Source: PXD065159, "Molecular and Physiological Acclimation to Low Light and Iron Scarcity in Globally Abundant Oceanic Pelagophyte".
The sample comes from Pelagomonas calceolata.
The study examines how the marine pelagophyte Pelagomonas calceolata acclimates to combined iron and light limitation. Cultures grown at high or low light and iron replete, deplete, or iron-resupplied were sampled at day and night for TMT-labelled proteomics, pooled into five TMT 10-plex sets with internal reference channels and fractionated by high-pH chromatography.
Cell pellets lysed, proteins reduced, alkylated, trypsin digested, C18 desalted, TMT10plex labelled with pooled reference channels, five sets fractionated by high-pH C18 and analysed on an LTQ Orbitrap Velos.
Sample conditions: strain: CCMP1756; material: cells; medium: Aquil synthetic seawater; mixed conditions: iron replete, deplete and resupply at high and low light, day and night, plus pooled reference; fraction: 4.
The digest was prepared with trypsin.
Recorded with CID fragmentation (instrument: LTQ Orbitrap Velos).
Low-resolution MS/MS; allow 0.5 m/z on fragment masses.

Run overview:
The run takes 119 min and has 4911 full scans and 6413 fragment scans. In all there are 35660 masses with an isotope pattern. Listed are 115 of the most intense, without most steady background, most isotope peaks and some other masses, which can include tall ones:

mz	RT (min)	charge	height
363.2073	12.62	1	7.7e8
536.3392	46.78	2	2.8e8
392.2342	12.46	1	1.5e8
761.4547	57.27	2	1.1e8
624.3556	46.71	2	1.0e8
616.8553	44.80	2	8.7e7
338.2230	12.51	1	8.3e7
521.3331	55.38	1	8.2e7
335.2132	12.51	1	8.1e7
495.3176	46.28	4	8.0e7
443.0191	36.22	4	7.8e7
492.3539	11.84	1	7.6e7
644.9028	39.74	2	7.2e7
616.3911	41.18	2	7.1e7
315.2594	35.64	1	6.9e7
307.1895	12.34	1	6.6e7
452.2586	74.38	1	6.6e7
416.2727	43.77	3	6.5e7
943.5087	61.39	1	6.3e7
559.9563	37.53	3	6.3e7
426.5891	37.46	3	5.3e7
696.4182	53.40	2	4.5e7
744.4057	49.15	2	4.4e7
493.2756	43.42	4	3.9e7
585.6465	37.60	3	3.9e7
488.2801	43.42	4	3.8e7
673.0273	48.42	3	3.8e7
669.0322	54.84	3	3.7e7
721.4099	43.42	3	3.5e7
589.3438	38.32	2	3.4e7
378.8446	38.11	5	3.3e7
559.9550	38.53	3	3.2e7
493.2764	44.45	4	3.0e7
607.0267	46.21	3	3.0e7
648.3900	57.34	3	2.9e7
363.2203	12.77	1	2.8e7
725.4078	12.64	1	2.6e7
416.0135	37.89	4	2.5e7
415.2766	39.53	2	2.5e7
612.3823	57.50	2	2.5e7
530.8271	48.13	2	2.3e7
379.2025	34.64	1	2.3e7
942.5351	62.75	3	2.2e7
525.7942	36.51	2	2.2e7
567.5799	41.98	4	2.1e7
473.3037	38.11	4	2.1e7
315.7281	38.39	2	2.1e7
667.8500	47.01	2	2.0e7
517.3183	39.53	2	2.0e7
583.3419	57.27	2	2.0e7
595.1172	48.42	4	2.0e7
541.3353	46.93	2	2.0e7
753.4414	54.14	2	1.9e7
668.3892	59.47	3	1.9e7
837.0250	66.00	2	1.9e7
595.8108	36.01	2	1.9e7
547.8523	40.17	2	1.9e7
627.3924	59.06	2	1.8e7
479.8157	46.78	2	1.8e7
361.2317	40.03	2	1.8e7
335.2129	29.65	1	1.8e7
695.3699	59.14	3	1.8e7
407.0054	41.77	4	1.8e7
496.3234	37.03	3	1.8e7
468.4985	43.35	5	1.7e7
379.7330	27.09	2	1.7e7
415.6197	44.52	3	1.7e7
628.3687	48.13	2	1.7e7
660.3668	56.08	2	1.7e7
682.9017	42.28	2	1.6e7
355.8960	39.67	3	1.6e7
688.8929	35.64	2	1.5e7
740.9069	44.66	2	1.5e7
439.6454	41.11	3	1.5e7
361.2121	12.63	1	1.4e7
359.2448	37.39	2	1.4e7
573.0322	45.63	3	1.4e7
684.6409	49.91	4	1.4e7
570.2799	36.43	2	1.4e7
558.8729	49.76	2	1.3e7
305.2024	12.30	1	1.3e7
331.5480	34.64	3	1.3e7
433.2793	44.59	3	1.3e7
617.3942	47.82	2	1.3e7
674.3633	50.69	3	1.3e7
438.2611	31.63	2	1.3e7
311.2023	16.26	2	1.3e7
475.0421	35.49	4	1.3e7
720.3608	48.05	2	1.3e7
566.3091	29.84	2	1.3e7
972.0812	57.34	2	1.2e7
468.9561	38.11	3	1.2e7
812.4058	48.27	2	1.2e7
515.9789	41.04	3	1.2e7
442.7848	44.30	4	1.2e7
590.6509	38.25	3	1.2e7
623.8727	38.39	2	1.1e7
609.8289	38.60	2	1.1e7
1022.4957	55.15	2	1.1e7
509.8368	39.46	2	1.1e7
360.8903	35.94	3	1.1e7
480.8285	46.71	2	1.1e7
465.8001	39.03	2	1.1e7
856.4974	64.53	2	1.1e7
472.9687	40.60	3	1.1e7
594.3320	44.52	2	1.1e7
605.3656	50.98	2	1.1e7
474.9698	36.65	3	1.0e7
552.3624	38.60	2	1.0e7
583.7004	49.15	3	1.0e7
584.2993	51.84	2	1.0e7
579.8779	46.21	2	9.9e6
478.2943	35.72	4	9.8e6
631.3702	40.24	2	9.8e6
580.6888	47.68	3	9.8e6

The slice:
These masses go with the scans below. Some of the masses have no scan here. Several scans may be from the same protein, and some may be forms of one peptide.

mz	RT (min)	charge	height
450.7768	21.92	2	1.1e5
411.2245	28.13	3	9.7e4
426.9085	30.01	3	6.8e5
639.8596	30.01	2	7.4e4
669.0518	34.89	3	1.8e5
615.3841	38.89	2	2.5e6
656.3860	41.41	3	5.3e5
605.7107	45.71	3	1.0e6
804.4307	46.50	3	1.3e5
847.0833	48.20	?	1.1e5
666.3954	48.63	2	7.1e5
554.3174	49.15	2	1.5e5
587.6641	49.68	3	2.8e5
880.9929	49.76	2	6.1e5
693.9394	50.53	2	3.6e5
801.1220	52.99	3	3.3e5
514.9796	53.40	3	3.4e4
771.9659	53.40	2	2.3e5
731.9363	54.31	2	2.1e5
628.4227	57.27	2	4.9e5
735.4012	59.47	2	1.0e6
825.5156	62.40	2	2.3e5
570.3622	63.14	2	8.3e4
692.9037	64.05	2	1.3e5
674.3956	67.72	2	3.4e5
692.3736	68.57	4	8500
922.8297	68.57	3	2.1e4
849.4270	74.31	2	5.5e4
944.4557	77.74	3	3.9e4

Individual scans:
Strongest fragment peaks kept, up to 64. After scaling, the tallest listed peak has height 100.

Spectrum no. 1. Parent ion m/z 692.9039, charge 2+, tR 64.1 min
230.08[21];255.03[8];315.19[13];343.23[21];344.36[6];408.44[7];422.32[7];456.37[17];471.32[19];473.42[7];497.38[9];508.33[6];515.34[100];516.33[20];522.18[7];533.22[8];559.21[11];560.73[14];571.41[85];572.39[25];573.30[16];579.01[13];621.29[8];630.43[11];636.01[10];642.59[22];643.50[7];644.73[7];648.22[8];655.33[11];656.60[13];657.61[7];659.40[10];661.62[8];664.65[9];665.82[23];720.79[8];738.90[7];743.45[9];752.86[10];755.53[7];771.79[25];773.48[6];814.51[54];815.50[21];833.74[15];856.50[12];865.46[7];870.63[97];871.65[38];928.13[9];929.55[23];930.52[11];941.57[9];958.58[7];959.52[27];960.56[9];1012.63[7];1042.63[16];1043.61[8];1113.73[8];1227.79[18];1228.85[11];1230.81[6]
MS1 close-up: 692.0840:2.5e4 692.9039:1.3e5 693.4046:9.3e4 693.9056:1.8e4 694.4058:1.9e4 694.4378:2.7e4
Candidates, best first:
  (+229.16)-LLDALDAATPR, very strong
Source protein: Uncharacterized protein (PECAL_3P24930, A0A8J2SH93)
Annotated peaks: 343.23 (b1); 456.37 (b2); 497.38 (y5-H2O); 515.34 (y5); 516.33 (y5 isotope); 571.41 (b3); 572.39 (b3 isotope); 630.43 (y6); 642.59 (b4); 643.50 (b4 isotope); 743.45 (y7); 755.53 (b5); 814.51 (y8); 815.50 (y8 isotope); 870.63 (b6); 871.65 (b6 isotope); 929.55 (y9); 930.52 (y9 isotope); 941.57 (b7); 1012.63 (b8); 1042.63 (y10); 1043.61 (y10 isotope); 1113.73 (b9)

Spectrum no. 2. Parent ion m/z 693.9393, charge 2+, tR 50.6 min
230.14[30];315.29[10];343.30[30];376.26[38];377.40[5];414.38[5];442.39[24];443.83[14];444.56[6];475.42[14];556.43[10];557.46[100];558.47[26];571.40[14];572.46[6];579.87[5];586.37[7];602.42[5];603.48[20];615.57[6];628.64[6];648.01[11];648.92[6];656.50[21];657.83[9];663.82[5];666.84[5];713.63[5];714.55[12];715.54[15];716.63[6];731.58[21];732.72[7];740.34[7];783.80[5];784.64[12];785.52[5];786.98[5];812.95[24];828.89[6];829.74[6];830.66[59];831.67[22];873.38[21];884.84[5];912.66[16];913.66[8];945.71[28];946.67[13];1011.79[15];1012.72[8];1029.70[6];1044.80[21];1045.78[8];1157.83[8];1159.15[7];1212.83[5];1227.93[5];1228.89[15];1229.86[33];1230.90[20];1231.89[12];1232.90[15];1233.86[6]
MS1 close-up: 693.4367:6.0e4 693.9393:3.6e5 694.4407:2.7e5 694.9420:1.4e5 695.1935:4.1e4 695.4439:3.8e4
Candidates, best first:
  (+229.16)-LVDVQQVK(+229.16), very strong
Source protein: Proteasome alpha-type subunits domain-containing protein (PECAL_3P12250, A0A8J2SQ24)
Annotated peaks: 315.29 (a1); 343.30 (b1); 376.26 (y1); 377.40 (y1 isotope); 414.38 (a2); 442.39 (b2); 475.42 (y2); 557.46 (b3); 558.47 (b3 isotope); 603.48 (y3); 656.50 (b4); 713.63 (y4-H2O); 714.55 (y4-NH3); 731.58 (y4); 732.72 (y4 isotope); 784.64 (b5); 785.52 (b5 isotope); 830.66 (y5); 831.67 (y5 isotope); 912.66 (b6); 913.66 (b6 isotope); 945.71 (y6); 946.67 (y6 isotope); 1011.79 (b7); 1012.72 (b7 isotope); 1044.80 (y7); 1045.78 (y7 isotope)

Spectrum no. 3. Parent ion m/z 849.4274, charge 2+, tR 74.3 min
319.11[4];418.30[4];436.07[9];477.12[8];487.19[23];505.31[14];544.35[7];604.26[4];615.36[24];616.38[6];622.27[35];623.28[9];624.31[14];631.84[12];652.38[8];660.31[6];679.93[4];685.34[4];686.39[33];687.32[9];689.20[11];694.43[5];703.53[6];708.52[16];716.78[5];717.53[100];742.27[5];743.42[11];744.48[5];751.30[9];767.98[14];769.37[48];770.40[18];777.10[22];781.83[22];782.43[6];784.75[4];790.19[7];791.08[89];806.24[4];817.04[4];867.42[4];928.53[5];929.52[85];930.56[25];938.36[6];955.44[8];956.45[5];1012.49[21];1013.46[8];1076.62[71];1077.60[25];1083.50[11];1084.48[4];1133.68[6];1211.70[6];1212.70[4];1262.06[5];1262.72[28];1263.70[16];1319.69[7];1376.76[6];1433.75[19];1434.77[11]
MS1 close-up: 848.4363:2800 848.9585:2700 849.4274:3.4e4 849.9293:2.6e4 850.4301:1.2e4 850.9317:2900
Candidates, best first:
  (+229.16)-SGLGAAGWFGEGGGFV, very strong
Source protein: Inositol polyphosphate-related phosphatase domain-containing protein (PCAL00307_LOCUS7718, A0A7S3ZSH2)
Annotated peaks: 418.30 (y5-H2O); 487.19 (b3); 544.35 (b4); 604.26 (y7-H2O); 615.36 (b5); 616.38 (b5 isotope); 622.27 (y7); 623.28 (y7 isotope); 686.39 (b6); 687.32 (b6 isotope); 743.42 (b7); 744.48 (b7 isotope); 751.30 (y8-H2O); 769.37 (y8); 770.40 (y8 isotope); 929.52 (b8); 930.56 (b8 isotope); 955.44 (y9); 956.45 (y9 isotope); 1012.49 (y10); 1013.46 (y10 isotope); 1076.62 (b9); 1077.60 (b9 isotope); 1083.50 (y11); 1084.48 (y11 isotope); 1133.68 (b10); 1211.70 (y13); 1212.70 (y13 isotope); 1262.72 (b11); 1263.70 (b11 isotope); 1319.69 (b12); 1376.76 (b13); 1433.75 (b14); 1434.77 (b14 isotope)

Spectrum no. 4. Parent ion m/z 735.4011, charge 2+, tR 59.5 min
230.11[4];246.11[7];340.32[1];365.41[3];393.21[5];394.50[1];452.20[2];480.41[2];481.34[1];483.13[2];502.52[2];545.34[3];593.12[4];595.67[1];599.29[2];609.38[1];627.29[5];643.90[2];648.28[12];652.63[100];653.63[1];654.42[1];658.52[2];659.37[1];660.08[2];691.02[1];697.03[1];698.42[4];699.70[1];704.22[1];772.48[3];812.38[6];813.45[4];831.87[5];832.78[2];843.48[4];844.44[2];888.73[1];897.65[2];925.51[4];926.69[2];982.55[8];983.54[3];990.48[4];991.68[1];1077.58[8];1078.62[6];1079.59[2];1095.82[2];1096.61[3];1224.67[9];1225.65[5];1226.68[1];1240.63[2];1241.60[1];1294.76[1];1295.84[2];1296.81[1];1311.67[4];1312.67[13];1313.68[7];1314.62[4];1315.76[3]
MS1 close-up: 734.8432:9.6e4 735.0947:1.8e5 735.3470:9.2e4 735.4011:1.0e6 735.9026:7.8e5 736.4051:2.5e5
Candidates, best first:
  (+229.16)-YSFANLGIEAR, very strong
Source protein: O-acetylhomoserine aminocarboxypropyltransferase (PECAL_5P19090, A0A8J2X287)
Annotated peaks: 246.11 (y2); 393.21 (b1); 480.41 (b2); 481.34 (b2 isotope); 545.34 (y5); 627.29 (b3); 658.52 (y6); 659.37 (y6 isotope); 698.42 (b4); 772.48 (y7); 812.38 (b5); 813.45 (b5 isotope); 843.48 (y8); 844.44 (y8 isotope); 925.51 (b6); 926.69 (b6 isotope); 982.55 (b7); 983.54 (b7 isotope); 990.48 (y9); 1077.58 (y10); 1224.67 (b9); 1225.65 (b9 isotope); 1295.84 (b10); 1296.81 (b10 isotope)

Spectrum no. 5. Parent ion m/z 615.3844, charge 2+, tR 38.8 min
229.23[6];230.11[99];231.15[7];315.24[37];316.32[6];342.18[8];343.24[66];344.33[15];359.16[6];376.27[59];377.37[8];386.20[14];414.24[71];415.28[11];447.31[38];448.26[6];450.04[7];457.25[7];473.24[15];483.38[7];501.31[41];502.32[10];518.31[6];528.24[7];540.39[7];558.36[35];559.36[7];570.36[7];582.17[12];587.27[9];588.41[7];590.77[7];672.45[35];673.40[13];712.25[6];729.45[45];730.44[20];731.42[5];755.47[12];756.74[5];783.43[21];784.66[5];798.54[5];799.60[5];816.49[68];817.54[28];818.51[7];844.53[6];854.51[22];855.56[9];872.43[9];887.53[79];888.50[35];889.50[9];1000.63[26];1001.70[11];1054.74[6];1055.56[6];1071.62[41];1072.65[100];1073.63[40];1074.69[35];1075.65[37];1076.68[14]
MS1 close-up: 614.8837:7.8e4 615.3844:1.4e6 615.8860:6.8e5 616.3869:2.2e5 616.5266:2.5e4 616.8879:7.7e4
Candidates, best first:
  (+229.16)-LASGGPAAK(+229.16), very strong
Source protein: MIP18 family-like domain-containing protein (PECAL_3P02430, A0A8J2SEM6)
Annotated peaks: 315.24 (a1); 343.24 (b1); 359.16 (y1-NH3); 376.27 (y1); 377.37 (y1 isotope); 386.20 (a2); 414.24 (b2); 415.28 (b2 isotope); 447.31 (y2); 448.26 (y2 isotope); 473.24 (a3); 483.38 (b3-H2O); 501.31 (b3); 502.32 (b3 isotope); 518.31 (y3); 540.39 (b4-H2O); 558.36 (b4); 559.36 (b4 isotope); 672.45 (y5); 673.40 (y5 isotope); 729.45 (y6); 730.44 (y6 isotope); 755.47 (a7); 783.43 (b7); 798.54 (y7-H2O); 816.49 (y7); 817.54 (y7 isotope); 854.51 (b8); 855.56 (b8 isotope); 887.53 (y8); 888.50 (y8 isotope)

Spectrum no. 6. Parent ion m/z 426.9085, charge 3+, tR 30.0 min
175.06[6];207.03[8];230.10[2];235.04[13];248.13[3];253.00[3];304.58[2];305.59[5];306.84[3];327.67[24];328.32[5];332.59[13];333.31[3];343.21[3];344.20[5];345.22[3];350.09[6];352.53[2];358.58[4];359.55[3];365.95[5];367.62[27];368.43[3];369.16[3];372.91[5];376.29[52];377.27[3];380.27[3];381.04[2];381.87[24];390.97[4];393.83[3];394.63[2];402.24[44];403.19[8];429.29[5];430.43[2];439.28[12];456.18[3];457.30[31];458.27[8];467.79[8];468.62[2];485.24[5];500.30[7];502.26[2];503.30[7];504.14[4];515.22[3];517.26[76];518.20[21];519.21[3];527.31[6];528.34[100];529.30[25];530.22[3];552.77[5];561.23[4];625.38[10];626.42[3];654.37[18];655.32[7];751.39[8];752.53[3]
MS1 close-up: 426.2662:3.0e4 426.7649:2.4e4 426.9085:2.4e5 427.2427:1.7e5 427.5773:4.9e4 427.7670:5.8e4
Candidates, best first:
  (+229.16)-GGIAPHDGVAR, very strong
Source protein: Mercuric reductase (PCAL00307_LOCUS22070, A0A7S4A7W2)
Annotated peaks: 175.06 (y1); 327.67 (y6 2+); 344.20 (b2); 376.29 (y7 2+); 381.87 (b6 2+); 402.24 (y4); 403.19 (y4 isotope); 429.29 (a3); 439.28 (b7 2+ or b3-H2O); 457.30 (b3); 458.27 (b3 isotope); 467.79 (b8 2+); 517.26 (y5 or b9 2+); 528.34 (b4); 529.30 (b4 isotope); 552.77 (b10 2+); 625.38 (b5); 626.42 (b5 isotope); 654.37 (y6); 655.32 (y6 isotope); 751.39 (y7); 752.53 (y7 isotope)

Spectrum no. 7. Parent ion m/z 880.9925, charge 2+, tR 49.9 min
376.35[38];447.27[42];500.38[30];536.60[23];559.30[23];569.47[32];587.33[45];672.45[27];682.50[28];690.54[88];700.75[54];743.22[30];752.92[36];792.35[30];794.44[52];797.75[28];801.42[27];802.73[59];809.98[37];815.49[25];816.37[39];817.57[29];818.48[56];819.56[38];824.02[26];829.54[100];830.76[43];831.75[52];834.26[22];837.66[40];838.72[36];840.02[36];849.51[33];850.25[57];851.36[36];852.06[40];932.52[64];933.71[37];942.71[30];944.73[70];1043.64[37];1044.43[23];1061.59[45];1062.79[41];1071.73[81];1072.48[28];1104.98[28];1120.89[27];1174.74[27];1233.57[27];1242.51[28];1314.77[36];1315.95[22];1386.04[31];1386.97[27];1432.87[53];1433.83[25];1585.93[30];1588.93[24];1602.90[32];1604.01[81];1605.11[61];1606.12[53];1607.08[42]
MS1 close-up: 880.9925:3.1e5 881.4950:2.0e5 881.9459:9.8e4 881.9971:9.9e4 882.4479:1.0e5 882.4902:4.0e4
Candidates, best first:
  (+229.16)-VGNSLELENEAK(+229.16), very strong
Source protein: PH domain-containing protein (PCAL00307_LOCUS4653, A0A7S4E408)
Annotated peaks: 376.35 (y1); 447.27 (y2); 500.38 (b3); 559.30 (a4 or y3-NH3); 569.47 (b4-H2O); 587.33 (b4); 672.45 (a5 or y4-H2O); 682.50 (b5-H2O); 690.54 (y4); 700.75 (b5); 801.42 (y5-H2O or a6); 829.54 (b6); 932.52 (y6); 933.71 (y6 isotope); 942.71 (b7); 1061.59 (y7); 1071.73 (b8); 1174.74 (y8); 1314.77 (b10); 1315.95 (b10 isotope); 1432.87 (y11); 1433.83 (y11 isotope)

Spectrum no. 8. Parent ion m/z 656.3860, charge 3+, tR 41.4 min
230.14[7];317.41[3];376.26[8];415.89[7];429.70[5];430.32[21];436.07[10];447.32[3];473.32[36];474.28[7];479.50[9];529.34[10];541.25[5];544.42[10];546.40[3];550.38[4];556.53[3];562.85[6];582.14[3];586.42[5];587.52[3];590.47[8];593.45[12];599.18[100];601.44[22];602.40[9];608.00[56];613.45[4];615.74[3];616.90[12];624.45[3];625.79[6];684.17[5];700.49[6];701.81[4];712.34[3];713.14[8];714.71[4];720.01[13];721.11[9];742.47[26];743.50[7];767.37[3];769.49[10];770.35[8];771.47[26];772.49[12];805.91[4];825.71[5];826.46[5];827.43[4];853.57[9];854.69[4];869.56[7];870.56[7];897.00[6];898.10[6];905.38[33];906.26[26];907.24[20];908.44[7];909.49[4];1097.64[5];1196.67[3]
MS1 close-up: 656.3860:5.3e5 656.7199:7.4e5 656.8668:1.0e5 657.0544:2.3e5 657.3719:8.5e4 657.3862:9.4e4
Candidates, best first:
  (+229.16)-SLVGAGRPNDAVGPAK(+229.16), very strong
Source protein: Uncharacterized protein (PECAL_6P13490, A0A8J2T2V7)
Annotated peaks: 376.26 (y1); 430.32 (b2); 436.07 (b7 2+); 447.32 (y2); 529.34 (b3); 544.42 (y3); 586.42 (b4); 599.18 (b10 2+); 601.44 (y4); 602.40 (y4 isotope); 700.49 (y5); 712.34 (b13 2+); 720.01 (y13 2+); 769.49 (y14 2+); 771.47 (y6); 772.49 (y6 isotope); 853.57 (b7-NH3); 854.69 (b7-NH3 isotope); 869.56 (y7-NH3); 1097.64 (y9); 1196.67 (b10)

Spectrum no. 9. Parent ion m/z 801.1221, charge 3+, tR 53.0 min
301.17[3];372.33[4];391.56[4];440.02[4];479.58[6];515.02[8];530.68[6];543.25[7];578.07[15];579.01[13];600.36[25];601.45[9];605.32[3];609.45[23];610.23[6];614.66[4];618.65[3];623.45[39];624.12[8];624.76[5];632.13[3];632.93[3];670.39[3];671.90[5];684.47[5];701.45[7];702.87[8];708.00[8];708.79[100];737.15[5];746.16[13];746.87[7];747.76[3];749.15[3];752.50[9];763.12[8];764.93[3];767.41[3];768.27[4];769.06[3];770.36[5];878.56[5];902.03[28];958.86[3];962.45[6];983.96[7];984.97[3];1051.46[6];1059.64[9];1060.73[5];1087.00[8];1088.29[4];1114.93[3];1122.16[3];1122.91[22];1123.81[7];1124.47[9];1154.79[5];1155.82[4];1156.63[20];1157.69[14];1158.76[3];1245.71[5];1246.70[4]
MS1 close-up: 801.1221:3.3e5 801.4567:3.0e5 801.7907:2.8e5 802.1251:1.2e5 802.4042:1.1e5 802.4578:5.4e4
Candidates, best first:
  (+229.16)-AALDK(+229.16)AGC(+57.02)PPPK(+229.16)NDIF, very strong
Source protein: Thioredoxin domain-containing protein (PCAL00307_LOCUS20104, A0A6U1HKG3)
Annotated peaks: 301.17 (b1); 372.33 (b2); 600.36 (b4); 601.45 (b4 isotope); 623.45 (b8 2+); 708.79 (b14 3+); 746.16 (b15 3+); 962.45 (y6); 1059.64 (y7); 1060.73 (y7 isotope); 1156.63 (y8); 1157.69 (y8 isotope); 1245.71 (b8); 1246.70 (b8 isotope)

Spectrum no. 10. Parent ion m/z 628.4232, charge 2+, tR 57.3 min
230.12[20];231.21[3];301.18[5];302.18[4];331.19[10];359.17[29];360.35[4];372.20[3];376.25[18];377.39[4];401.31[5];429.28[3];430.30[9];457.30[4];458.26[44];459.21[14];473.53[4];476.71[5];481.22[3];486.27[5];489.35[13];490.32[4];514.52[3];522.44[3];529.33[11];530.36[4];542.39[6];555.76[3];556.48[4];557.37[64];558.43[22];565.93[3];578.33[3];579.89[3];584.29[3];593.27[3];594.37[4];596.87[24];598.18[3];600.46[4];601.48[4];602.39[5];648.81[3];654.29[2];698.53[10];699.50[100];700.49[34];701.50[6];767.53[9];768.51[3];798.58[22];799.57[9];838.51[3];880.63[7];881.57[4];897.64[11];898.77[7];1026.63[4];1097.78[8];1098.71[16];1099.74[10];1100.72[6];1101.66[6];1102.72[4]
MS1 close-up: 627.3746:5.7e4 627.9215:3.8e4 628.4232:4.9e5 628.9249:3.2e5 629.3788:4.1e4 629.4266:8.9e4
Candidates, best first:
  (+229.16)-EVVPLLK(+229.16), very strong
Source protein: Growth arrest-specific protein 8 domain-containing protein (PECAL_2P20020, A0A8J2SEB4)
Annotated peaks: 331.19 (a1); 359.17 (b1); 360.35 (b1 isotope); 376.25 (y1); 377.39 (y1 isotope); 430.30 (a2); 458.26 (b2); 459.21 (b2 isotope); 489.35 (y2); 490.32 (y2 isotope); 529.33 (a3); 557.37 (b3); 558.43 (b3 isotope); 602.39 (y3); 654.29 (b4); 699.50 (y4); 700.49 (y4 isotope); 767.53 (b5); 768.51 (b5 isotope); 798.58 (y5); 799.57 (y5 isotope); 897.64 (y6); 898.77 (y6 isotope)

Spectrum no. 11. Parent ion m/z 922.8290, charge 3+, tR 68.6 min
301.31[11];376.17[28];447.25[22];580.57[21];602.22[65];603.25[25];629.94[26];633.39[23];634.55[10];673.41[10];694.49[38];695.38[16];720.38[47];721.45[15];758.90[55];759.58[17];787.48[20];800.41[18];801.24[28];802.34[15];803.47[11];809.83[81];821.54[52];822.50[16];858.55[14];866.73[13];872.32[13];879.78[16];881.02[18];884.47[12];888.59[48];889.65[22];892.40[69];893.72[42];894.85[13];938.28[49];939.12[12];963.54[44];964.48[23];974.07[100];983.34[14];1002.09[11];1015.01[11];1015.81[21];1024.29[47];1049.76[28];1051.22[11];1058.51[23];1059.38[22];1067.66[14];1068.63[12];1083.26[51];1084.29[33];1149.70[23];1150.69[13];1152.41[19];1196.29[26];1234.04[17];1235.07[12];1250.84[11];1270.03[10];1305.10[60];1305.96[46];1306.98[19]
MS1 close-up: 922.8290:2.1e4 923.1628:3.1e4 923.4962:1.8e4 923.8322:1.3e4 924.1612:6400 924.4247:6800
Candidates, best first:
  (+229.16)-AWDAEK(+229.16)VEETWAATSWAK(+229.16), very strong
Source protein: Large ribosomal subunit protein eL14 domain-containing protein (PECAL_4P05390, A0A8J2SUJ1)
Annotated peaks: 301.31 (b1); 376.17 (y1); 447.25 (y2); 580.57 (b6 2+); 602.22 (b3); 603.25 (b3 isotope); 629.94 (b7 2+); 633.39 (y3); 634.55 (y3 isotope); 673.41 (b4); 694.49 (b8 2+); 720.38 (y4); 721.45 (y4 isotope); 758.90 (b9 2+); 800.41 (b10-H2O 2+); 809.83 (b10 2+); 821.54 (y5); 822.50 (y5 isotope); 892.40 (y6); 893.72 (b11-H2O 2+); 938.28 (b12 2+); 963.54 (y7); 964.48 (y7 isotope); 983.34 (y13 2+); 1015.01 (b14-H2O 2+); 1024.29 (b14 2+); 1058.51 (b15-H2O 2+); 1067.66 (b15 2+); 1083.26 (y15 2+); 1149.70 (y8); 1150.69 (y8 isotope); 1196.29 (b17 2+); 1234.04 (y17 2+); 1250.84 (y9)

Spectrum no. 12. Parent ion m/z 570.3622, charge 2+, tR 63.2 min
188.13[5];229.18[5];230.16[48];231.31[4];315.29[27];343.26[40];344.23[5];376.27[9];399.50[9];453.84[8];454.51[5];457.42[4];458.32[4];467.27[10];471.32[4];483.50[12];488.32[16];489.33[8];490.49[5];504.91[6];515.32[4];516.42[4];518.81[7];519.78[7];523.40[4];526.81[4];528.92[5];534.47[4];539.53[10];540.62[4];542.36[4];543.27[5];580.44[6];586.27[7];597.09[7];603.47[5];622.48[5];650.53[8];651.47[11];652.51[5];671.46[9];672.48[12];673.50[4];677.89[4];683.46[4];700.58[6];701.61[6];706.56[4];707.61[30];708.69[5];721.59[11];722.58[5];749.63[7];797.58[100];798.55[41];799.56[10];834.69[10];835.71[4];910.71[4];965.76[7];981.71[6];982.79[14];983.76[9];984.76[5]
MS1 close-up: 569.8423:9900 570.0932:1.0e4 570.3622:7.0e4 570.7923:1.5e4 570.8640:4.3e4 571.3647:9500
Candidates, best first:
  (+229.16)-LPPLALMR, strong
Source protein: PH domain-containing protein (PCAL00307_LOCUS4653, A0A7S4E408)
Annotated peaks: 315.29 (a1); 343.26 (b1); 399.50 (y7 2+); 603.47 (y5); 650.53 (b4); 683.46 (y6-NH3); 700.58 (y6); 721.59 (b5); 722.58 (b5 isotope); 797.58 (y7); 798.55 (y7 isotope); 834.69 (b6); 835.71 (b6 isotope); 965.76 (b7)

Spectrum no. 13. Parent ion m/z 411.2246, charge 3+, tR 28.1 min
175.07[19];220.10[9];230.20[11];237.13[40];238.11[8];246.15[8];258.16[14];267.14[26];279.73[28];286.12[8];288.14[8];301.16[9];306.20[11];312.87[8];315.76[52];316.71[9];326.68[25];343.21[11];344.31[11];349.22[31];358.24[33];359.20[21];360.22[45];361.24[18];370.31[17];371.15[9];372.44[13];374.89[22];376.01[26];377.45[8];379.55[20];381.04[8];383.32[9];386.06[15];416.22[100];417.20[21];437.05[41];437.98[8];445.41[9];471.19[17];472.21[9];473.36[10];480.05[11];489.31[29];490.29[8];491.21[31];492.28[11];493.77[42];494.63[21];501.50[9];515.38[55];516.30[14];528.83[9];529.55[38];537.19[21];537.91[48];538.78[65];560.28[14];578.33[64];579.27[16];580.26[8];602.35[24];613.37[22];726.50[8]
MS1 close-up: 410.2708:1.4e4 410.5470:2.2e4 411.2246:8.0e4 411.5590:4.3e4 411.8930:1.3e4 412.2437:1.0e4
Candidates, best first:
  (+229.16)-ERDLENAR, very strong
Source protein: non-specific serine/threonine protein kinase (PECAL_3P26210, A0A8J2SS42)
Annotated peaks: 175.07 (y1); 246.15 (y2); 258.16 (b2 2+); 315.76 (b3 2+); 360.22 (y3); 372.44 (b4 2+); 437.05 (b5 2+); 489.31 (y4); 490.29 (y4 isotope); 493.77 (b6 2+); 515.38 (b2); 516.30 (b2 isotope); 529.55 (b7 2+); 602.35 (y5 or a3); 613.37 (b3-NH3); 726.50 (b4-NH3)

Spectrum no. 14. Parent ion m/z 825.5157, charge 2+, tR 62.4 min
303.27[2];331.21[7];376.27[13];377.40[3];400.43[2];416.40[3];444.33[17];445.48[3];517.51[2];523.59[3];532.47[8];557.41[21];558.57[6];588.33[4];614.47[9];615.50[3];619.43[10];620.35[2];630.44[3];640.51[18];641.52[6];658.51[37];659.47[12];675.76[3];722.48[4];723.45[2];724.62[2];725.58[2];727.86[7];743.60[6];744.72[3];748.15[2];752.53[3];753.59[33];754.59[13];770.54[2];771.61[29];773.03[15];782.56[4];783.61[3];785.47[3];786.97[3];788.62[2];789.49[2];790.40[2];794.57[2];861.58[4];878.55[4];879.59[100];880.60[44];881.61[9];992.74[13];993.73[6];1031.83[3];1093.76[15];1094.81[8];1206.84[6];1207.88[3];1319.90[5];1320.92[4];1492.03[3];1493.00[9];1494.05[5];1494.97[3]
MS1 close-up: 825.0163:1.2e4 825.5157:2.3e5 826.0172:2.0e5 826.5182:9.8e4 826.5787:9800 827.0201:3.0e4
Candidates, best first:
  (+229.16)-TLLTIPYSGVK(+229.16), very strong
Source protein: PH domain-containing protein (PCAL00307_LOCUS4653, A0A7S4E408)
Annotated peaks: 303.27 (a1); 331.21 (b1); 376.27 (y1); 377.40 (y1 isotope); 416.40 (a2); 444.33 (b2); 445.48 (b2 isotope); 532.47 (y3); 557.41 (b3); 558.57 (b3 isotope); 619.43 (y4); 620.35 (y4 isotope); 630.44 (a4); 640.51 (b4-H2O); 658.51 (b4); 659.47 (b4 isotope); 743.60 (a5); 753.59 (b5-H2O); 754.59 (b5-H2O isotope); 771.61 (b5); 782.56 (y5); 861.58 (y6-H2O); 879.59 (y6); 880.60 (y6 isotope); 992.74 (y7); 993.73 (y7 isotope); 1031.83 (b7); 1093.76 (y8); 1094.81 (y8 isotope); 1206.84 (y9); 1207.88 (y9 isotope); 1319.90 (y10); 1320.92 (y10 isotope)

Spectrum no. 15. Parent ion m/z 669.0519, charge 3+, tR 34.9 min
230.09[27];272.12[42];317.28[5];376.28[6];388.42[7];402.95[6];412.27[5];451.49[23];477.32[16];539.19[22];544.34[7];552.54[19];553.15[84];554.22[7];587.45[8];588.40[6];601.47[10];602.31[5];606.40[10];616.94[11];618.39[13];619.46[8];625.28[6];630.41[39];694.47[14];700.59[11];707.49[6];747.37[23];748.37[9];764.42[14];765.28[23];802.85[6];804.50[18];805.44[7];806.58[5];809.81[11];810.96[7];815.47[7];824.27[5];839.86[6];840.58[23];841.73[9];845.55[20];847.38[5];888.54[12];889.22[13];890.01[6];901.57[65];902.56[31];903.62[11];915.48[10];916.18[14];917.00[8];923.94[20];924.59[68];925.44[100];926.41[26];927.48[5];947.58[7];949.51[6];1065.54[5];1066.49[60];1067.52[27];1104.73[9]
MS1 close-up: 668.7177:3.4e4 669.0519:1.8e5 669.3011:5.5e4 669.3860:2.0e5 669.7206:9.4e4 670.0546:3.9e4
Candidates, best first:
  (+229.16)-SATEEK(+229.16)PPTETK(+229.16), very strong
Source protein: Uncharacterized protein (PECAL_2P09000, A0A8J2SHJ5)
Annotated peaks: 317.28 (b1); 376.28 (y1); 388.42 (b2); 402.95 (y5 2+); 451.49 (y6 2+); 477.32 (y2); 553.15 (b6 2+); 601.47 (b7 2+); 606.40 (y3); 618.39 (b4); 694.47 (y8 2+); 700.59 (b9 2+); 707.49 (y4); 747.37 (b5); 748.37 (b5 isotope); 765.28 (b10 2+); 804.50 (y5); 805.44 (y5 isotope); 809.81 (y10 2+); 815.47 (b11 2+); 901.57 (y6); 902.56 (y6 isotope); 1104.73 (b6)

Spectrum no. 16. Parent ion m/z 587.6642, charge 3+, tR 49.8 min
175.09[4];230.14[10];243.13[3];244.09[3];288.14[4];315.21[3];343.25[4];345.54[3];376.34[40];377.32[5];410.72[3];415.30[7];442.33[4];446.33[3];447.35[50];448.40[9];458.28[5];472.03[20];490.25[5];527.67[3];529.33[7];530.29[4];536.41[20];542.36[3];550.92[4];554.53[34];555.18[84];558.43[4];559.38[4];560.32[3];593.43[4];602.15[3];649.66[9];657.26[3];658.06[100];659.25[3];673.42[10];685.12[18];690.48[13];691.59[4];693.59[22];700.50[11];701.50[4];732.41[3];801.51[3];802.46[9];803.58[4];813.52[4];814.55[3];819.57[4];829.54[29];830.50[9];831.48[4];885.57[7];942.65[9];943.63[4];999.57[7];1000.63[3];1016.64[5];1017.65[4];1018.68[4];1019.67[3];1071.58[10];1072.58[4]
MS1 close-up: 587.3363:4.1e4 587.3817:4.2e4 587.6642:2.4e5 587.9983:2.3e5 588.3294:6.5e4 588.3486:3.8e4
Same neutral mass as scan 7, at another charge and at about the same time. Recurring here: scan 7's b5, b6, b7, b8, y1, y2 and y4.
Candidates, best first:
  (+229.16)-VGNSLELENEAK(+229.16), very strong
Source protein: PH domain-containing protein (PCAL00307_LOCUS4653, A0A7S4E408)
Annotated peaks: 376.34 (y1); 377.32 (y1 isotope); 415.30 (b6 2+); 447.35 (y2); 448.40 (y2 isotope); 472.03 (b7 2+); 536.41 (b8 2+); 558.43 (y3-H2O); 593.43 (b9 2+); 658.06 (b10 2+); 673.42 (y4-NH3); 690.48 (y4); 691.59 (y4 isotope); 693.59 (b11 2+); 700.50 (b5); 701.50 (b5 isotope); 801.51 (y5-H2O); 802.46 (y5-NH3); 803.58 (y5-NH3 isotope); 819.57 (y5); 829.54 (b6); 830.50 (b6 isotope); 942.65 (b7); 943.63 (b7 isotope); 1071.58 (b8); 1072.58 (b8 isotope)

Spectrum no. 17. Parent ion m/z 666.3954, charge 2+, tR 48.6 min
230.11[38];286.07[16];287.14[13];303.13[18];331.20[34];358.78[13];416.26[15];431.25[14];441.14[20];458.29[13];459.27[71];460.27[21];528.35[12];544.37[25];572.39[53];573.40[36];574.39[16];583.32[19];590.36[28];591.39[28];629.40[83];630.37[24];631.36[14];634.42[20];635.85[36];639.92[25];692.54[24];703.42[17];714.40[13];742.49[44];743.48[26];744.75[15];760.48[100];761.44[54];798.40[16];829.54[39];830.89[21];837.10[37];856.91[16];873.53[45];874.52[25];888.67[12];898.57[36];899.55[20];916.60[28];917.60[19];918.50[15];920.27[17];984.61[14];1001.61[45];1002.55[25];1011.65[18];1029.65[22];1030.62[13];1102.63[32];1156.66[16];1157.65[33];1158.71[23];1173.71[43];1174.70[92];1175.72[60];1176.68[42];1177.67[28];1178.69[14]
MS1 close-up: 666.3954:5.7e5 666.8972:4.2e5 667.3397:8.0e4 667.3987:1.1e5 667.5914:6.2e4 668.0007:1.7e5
Candidates, best first:
  (+229.16)-TQIGLSSLQR, very strong
Source protein: Histone deacetylase interacting domain-containing protein (PCAL00307_LOCUS13253, A0A7S4E9C3)
Annotated peaks: 303.13 (y2); 331.20 (b1); 416.26 (y3); 431.25 (a2); 459.27 (b2); 460.27 (b2 isotope); 544.37 (a3); 572.39 (b3); 590.36 (y5); 629.40 (b4); 630.37 (b4 isotope); 703.42 (y6); 742.49 (b5); 760.48 (y7); 761.44 (y7 isotope); 829.54 (b6); 873.53 (y8); 874.52 (y8 isotope); 898.57 (b7-H2O); 916.60 (b7); 917.60 (b7 isotope); 984.61 (y9-NH3); 1001.61 (y9); 1002.55 (y9 isotope); 1011.65 (b8-H2O); 1029.65 (b8); 1030.62 (b8 isotope); 1157.65 (b9); 1158.71 (b9 isotope)

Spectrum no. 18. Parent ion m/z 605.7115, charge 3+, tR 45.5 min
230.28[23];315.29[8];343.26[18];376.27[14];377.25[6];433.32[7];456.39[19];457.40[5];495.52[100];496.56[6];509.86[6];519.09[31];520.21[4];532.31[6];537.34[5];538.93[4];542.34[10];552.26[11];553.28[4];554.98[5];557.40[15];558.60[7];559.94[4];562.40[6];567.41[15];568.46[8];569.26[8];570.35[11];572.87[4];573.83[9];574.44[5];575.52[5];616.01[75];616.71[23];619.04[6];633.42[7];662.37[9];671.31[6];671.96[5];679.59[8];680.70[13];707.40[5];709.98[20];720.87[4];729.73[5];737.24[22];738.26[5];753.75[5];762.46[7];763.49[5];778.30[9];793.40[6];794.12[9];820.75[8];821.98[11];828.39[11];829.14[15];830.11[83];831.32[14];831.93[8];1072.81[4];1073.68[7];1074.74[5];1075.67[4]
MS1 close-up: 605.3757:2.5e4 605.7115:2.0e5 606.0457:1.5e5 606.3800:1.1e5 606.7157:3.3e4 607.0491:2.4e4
Candidates, best first:
  (+229.16)-LLEPPK(+229.16)SSEK(+229.16), strong
Source protein: MIP18 family-like domain-containing protein (PECAL_3P02430, A0A8J2SEM6)
Annotated peaks: 315.29 (a1); 343.26 (b1); 376.27 (y1); 456.39 (b2); 457.40 (b2 isotope); 519.09 (y5 2+); 557.40 (a3); 567.41 (y6 2+ or b3-H2O); 574.44 (y3-H2O); 616.01 (y7 2+); 662.37 (y4-NH3); 680.70 (y8 2+); 737.24 (y9 2+)

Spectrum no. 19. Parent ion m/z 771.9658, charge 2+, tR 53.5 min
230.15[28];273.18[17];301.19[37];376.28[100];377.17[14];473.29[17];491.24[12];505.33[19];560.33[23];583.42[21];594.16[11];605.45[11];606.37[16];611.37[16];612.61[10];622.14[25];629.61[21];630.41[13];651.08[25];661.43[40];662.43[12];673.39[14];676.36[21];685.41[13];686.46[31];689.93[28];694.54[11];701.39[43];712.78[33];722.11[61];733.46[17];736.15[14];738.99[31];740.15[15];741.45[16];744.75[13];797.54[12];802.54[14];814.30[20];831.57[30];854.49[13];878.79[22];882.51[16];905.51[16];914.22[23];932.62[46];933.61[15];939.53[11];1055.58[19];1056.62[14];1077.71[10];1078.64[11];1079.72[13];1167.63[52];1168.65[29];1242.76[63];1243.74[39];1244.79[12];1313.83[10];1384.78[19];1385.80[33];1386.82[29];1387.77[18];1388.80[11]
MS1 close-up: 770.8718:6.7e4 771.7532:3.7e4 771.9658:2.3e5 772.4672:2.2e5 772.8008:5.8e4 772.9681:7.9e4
Candidates, best first:
  (+229.16)-APNVTGLGLDK(+229.16), strong
Source protein: Mercuric reductase (PCAL00307_LOCUS22070, A0A7S4A7W2)
Annotated peaks: 273.18 (a1); 301.19 (b1); 376.28 (y1); 377.17 (y1 isotope); 473.29 (y2-H2O); 491.24 (y2); 583.42 (a4); 611.37 (b4); 622.14 (y10 2+); 661.43 (y4); 662.43 (y4 isotope); 741.45 (a6); 831.57 (y6); 882.51 (b7); 932.62 (y7); 933.61 (y7 isotope); 939.53 (b8); 1167.63 (b10); 1168.65 (b10 isotope); 1242.76 (y10); 1243.74 (y10 isotope)

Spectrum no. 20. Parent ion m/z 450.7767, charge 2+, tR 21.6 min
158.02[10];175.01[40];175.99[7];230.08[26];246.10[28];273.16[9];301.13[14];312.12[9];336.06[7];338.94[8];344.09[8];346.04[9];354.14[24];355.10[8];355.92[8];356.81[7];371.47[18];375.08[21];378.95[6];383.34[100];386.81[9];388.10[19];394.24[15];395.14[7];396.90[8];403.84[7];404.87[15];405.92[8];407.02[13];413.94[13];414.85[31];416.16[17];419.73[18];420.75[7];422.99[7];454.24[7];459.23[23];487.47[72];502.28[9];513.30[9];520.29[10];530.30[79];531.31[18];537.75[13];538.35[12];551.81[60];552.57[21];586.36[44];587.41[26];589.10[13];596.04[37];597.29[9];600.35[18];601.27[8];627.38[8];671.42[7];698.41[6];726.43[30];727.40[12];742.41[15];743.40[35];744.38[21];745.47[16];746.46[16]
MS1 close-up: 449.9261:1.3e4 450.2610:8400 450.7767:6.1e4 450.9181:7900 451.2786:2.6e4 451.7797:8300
Candidates, best first:
  (+229.16)-ASAAPVR, moderate
Source protein: PH domain-containing protein (PCAL00307_LOCUS4653, A0A7S4E408), if the peptide is right
Annotated peaks: 175.01 (y1); 273.16 (a1); 301.13 (b1); 388.10 (b2); 459.23 (b3); 513.30 (y5); 530.30 (b4); 531.31 (b4 isotope); 600.35 (y6); 601.27 (y6 isotope); 627.38 (b5); 698.41 (a6); 726.43 (b6); 727.40 (b6 isotope)

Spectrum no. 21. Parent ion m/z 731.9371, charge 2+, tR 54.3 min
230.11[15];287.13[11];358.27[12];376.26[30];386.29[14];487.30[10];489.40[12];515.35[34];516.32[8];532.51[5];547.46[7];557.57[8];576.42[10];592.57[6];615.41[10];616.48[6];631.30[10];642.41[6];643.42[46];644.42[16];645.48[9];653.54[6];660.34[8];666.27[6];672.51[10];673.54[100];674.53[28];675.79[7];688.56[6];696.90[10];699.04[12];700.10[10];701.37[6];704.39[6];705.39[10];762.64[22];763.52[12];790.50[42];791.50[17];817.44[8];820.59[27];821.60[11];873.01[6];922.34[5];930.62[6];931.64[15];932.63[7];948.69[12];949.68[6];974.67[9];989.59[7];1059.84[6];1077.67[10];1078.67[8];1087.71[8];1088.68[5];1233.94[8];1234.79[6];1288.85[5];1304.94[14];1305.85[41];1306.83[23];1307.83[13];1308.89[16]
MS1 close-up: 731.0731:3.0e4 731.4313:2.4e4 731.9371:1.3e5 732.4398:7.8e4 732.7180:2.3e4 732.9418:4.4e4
Candidates, best first:
  (+229.16)-GVEQFPSLK(+229.16), very strong
Source protein: Uncharacterized protein (PECAL_6P03600, A0A8J2SWD2)
Annotated peaks: 287.13 (b1); 358.27 (a2 or y1-H2O); 376.26 (y1); 386.29 (b2); 487.30 (a3); 489.40 (y2); 515.35 (b3); 516.32 (b3 isotope); 576.42 (y3); 615.41 (a4); 643.42 (b4); 644.42 (b4 isotope); 673.54 (y4); 674.53 (y4 isotope); 790.50 (b5); 791.50 (b5 isotope); 820.59 (y5); 821.60 (y5 isotope); 930.62 (y6-H2O); 931.64 (y6-NH3); 932.63 (y6-NH3 isotope); 948.69 (y6); 949.68 (y6 isotope); 974.67 (b7); 1077.67 (y7); 1078.67 (y7 isotope); 1087.71 (b8); 1088.68 (b8 isotope)

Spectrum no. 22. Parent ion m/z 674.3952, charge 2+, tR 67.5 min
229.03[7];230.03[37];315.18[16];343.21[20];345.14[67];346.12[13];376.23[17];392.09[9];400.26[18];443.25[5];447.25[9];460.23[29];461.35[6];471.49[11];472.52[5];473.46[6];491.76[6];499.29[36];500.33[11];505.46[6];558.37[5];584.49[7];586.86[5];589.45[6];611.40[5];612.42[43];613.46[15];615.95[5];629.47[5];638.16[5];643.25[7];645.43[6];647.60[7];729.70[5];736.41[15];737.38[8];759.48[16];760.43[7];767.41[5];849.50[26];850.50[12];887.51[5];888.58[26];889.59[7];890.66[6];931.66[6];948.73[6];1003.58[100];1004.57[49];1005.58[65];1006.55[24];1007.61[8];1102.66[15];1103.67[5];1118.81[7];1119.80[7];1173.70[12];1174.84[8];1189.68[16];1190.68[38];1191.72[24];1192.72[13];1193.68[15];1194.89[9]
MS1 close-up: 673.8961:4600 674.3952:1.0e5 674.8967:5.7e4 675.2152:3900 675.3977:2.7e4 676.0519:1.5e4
Candidates, best first:
  (+229.16)-IGVIFEDVAR, very strong
Source protein: PDZ domain-containing protein (PCAL00307_LOCUS11866, A0A7S4E885)
Annotated peaks: 229.03 (y2-NH3); 315.18 (a1); 343.21 (b1); 345.14 (y3); 400.26 (b2); 443.25 (y4-NH3); 460.23 (y4); 461.35 (y4 isotope); 471.49 (a3); 499.29 (b3); 500.33 (b3 isotope); 584.49 (a4); 612.42 (b4); 613.46 (b4 isotope); 736.41 (y6); 737.38 (y6 isotope); 759.48 (b5); 760.43 (b5 isotope); 849.50 (y7); 850.50 (y7 isotope); 888.58 (b6); 889.59 (b6 isotope); 1003.58 (b7); 1004.57 (b7 isotope); 1005.58 (y9); 1006.55 (y9 isotope); 1102.66 (b8); 1103.67 (b8 isotope); 1173.70 (b9); 1174.84 (b9 isotope)

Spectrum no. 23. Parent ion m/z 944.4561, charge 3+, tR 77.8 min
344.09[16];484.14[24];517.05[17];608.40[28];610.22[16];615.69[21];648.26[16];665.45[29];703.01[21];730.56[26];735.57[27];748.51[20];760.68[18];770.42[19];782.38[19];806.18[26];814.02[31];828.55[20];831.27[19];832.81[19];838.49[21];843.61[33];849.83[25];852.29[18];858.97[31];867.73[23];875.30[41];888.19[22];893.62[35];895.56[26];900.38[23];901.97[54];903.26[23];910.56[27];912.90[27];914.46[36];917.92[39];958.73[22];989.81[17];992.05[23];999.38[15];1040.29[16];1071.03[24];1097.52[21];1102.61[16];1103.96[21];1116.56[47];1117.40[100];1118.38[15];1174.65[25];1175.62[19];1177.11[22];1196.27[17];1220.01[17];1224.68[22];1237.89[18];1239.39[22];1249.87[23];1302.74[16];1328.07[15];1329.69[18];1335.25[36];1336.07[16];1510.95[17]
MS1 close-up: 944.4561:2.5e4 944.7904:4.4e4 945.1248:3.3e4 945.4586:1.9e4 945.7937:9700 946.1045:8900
Candidates, best first: none found

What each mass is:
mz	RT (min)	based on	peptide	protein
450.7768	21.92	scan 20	(+229.16)-ASAAPVR (uncertain)	PH domain-containing protein (A0A7S4E408), if the peptide is right
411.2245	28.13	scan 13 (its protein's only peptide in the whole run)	(+229.16)-ERDLENAR	non-specific serine/threonine protein kinase (A0A8J2SS42) (rests on one peptide)
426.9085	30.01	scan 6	(+229.16)-GGIAPHDGVAR	Mercuric reductase (A0A7S4A7W2)
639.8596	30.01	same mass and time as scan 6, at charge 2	(+229.16)-GGIAPHDGVAR	Mercuric reductase (A0A7S4A7W2)
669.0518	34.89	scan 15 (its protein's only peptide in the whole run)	(+229.16)-SATEEK(+229.16)PPTETK(+229.16)	Uncharacterized protein (A0A8J2SHJ5) (rests on one peptide)
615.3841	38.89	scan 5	(+229.16)-LASGGPAAK(+229.16)	MIP18 family-like domain-containing protein (A0A8J2SEM6)
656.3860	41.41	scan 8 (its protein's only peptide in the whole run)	(+229.16)-SLVGAGRPNDAVGPAK(+229.16)	Uncharacterized protein (A0A8J2T2V7) (rests on one peptide)
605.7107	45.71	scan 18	(+229.16)-LLEPPK(+229.16)SSEK(+229.16)	MIP18 family-like domain-containing protein (A0A8J2SEM6)
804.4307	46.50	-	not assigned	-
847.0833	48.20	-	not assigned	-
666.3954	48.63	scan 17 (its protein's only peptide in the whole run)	(+229.16)-TQIGLSSLQR	Histone deacetylase interacting domain-containing protein (A0A7S4E9C3) (rests on one peptide)
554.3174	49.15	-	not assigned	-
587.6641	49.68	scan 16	(+229.16)-VGNSLELENEAK(+229.16)	PH domain-containing protein (A0A7S4E408)
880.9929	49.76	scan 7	(+229.16)-VGNSLELENEAK(+229.16)	PH domain-containing protein (A0A7S4E408)
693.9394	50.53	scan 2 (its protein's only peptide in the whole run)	(+229.16)-LVDVQQVK(+229.16)	Proteasome alpha-type subunits domain-containing protein (A0A8J2SQ24) (rests on one peptide)
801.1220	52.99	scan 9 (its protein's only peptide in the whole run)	(+229.16)-AALDK(+229.16)AGC(+57.02)PPPK(+229.16)NDIF	Thioredoxin domain-containing protein (A0A6U1HKG3) (rests on one peptide)
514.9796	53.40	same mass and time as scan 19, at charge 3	(+229.16)-APNVTGLGLDK(+229.16)	Mercuric reductase (A0A7S4A7W2)
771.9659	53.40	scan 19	(+229.16)-APNVTGLGLDK(+229.16)	Mercuric reductase (A0A7S4A7W2)
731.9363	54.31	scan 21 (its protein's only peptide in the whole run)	(+229.16)-GVEQFPSLK(+229.16)	Uncharacterized protein (A0A8J2SWD2) (rests on one peptide)
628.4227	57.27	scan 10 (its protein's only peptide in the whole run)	(+229.16)-EVVPLLK(+229.16)	Growth arrest-specific protein 8 domain-containing protein (A0A8J2SEB4) (rests on one peptide)
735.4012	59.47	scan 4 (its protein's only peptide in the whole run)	(+229.16)-YSFANLGIEAR	O-acetylhomoserine aminocarboxypropyltransferase (A0A8J2X287) (rests on one peptide)
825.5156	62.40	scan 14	(+229.16)-TLLTIPYSGVK(+229.16)	PH domain-containing protein (A0A7S4E408)
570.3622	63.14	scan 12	(+229.16)-LPPLALMR	PH domain-containing protein (A0A7S4E408)
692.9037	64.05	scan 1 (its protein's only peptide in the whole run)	(+229.16)-LLDALDAATPR	Uncharacterized protein (A0A8J2SH93) (rests on one peptide)
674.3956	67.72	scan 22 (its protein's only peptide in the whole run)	(+229.16)-IGVIFEDVAR	PDZ domain-containing protein (A0A7S4E885) (rests on one peptide)
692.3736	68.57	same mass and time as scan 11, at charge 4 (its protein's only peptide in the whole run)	(+229.16)-AWDAEK(+229.16)VEETWAATSWAK(+229.16)	Large ribosomal subunit protein eL14 domain-containing protein (A0A8J2SUJ1) (rests on one peptide)
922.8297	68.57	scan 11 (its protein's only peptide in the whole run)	(+229.16)-AWDAEK(+229.16)VEETWAATSWAK(+229.16)	Large ribosomal subunit protein eL14 domain-containing protein (A0A8J2SUJ1) (rests on one peptide)
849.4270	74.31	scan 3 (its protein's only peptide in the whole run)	(+229.16)-SGLGAAGWFGEGGGFV	Inositol polyphosphate-related phosphatase domain-containing protein (A0A7S3ZSH2) (rests on one peptide)
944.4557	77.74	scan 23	not assigned	-

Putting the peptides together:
- Scans 5 and 18: 2 peptides of MIP18 family-like domain-containing protein (PECAL_3P02430, A0A8J2SEM6). These scans cover residues 503-512 and 700-708 of its 708 residues.
- Scans 6 and 19: 2 peptides of Mercuric reductase (PCAL00307_LOCUS22070, A0A7S4A7W2). These scans cover residues 220-230 and 412-422 of its 625 residues.
- Scans 7, 12, 14 and 16: 3 peptides of PH domain-containing protein (PCAL00307_LOCUS4653, A0A7S4E408). These scans cover residues 77-87, 115-126 and 175-182 of its 1024 residues. Scan 20 may belong here too.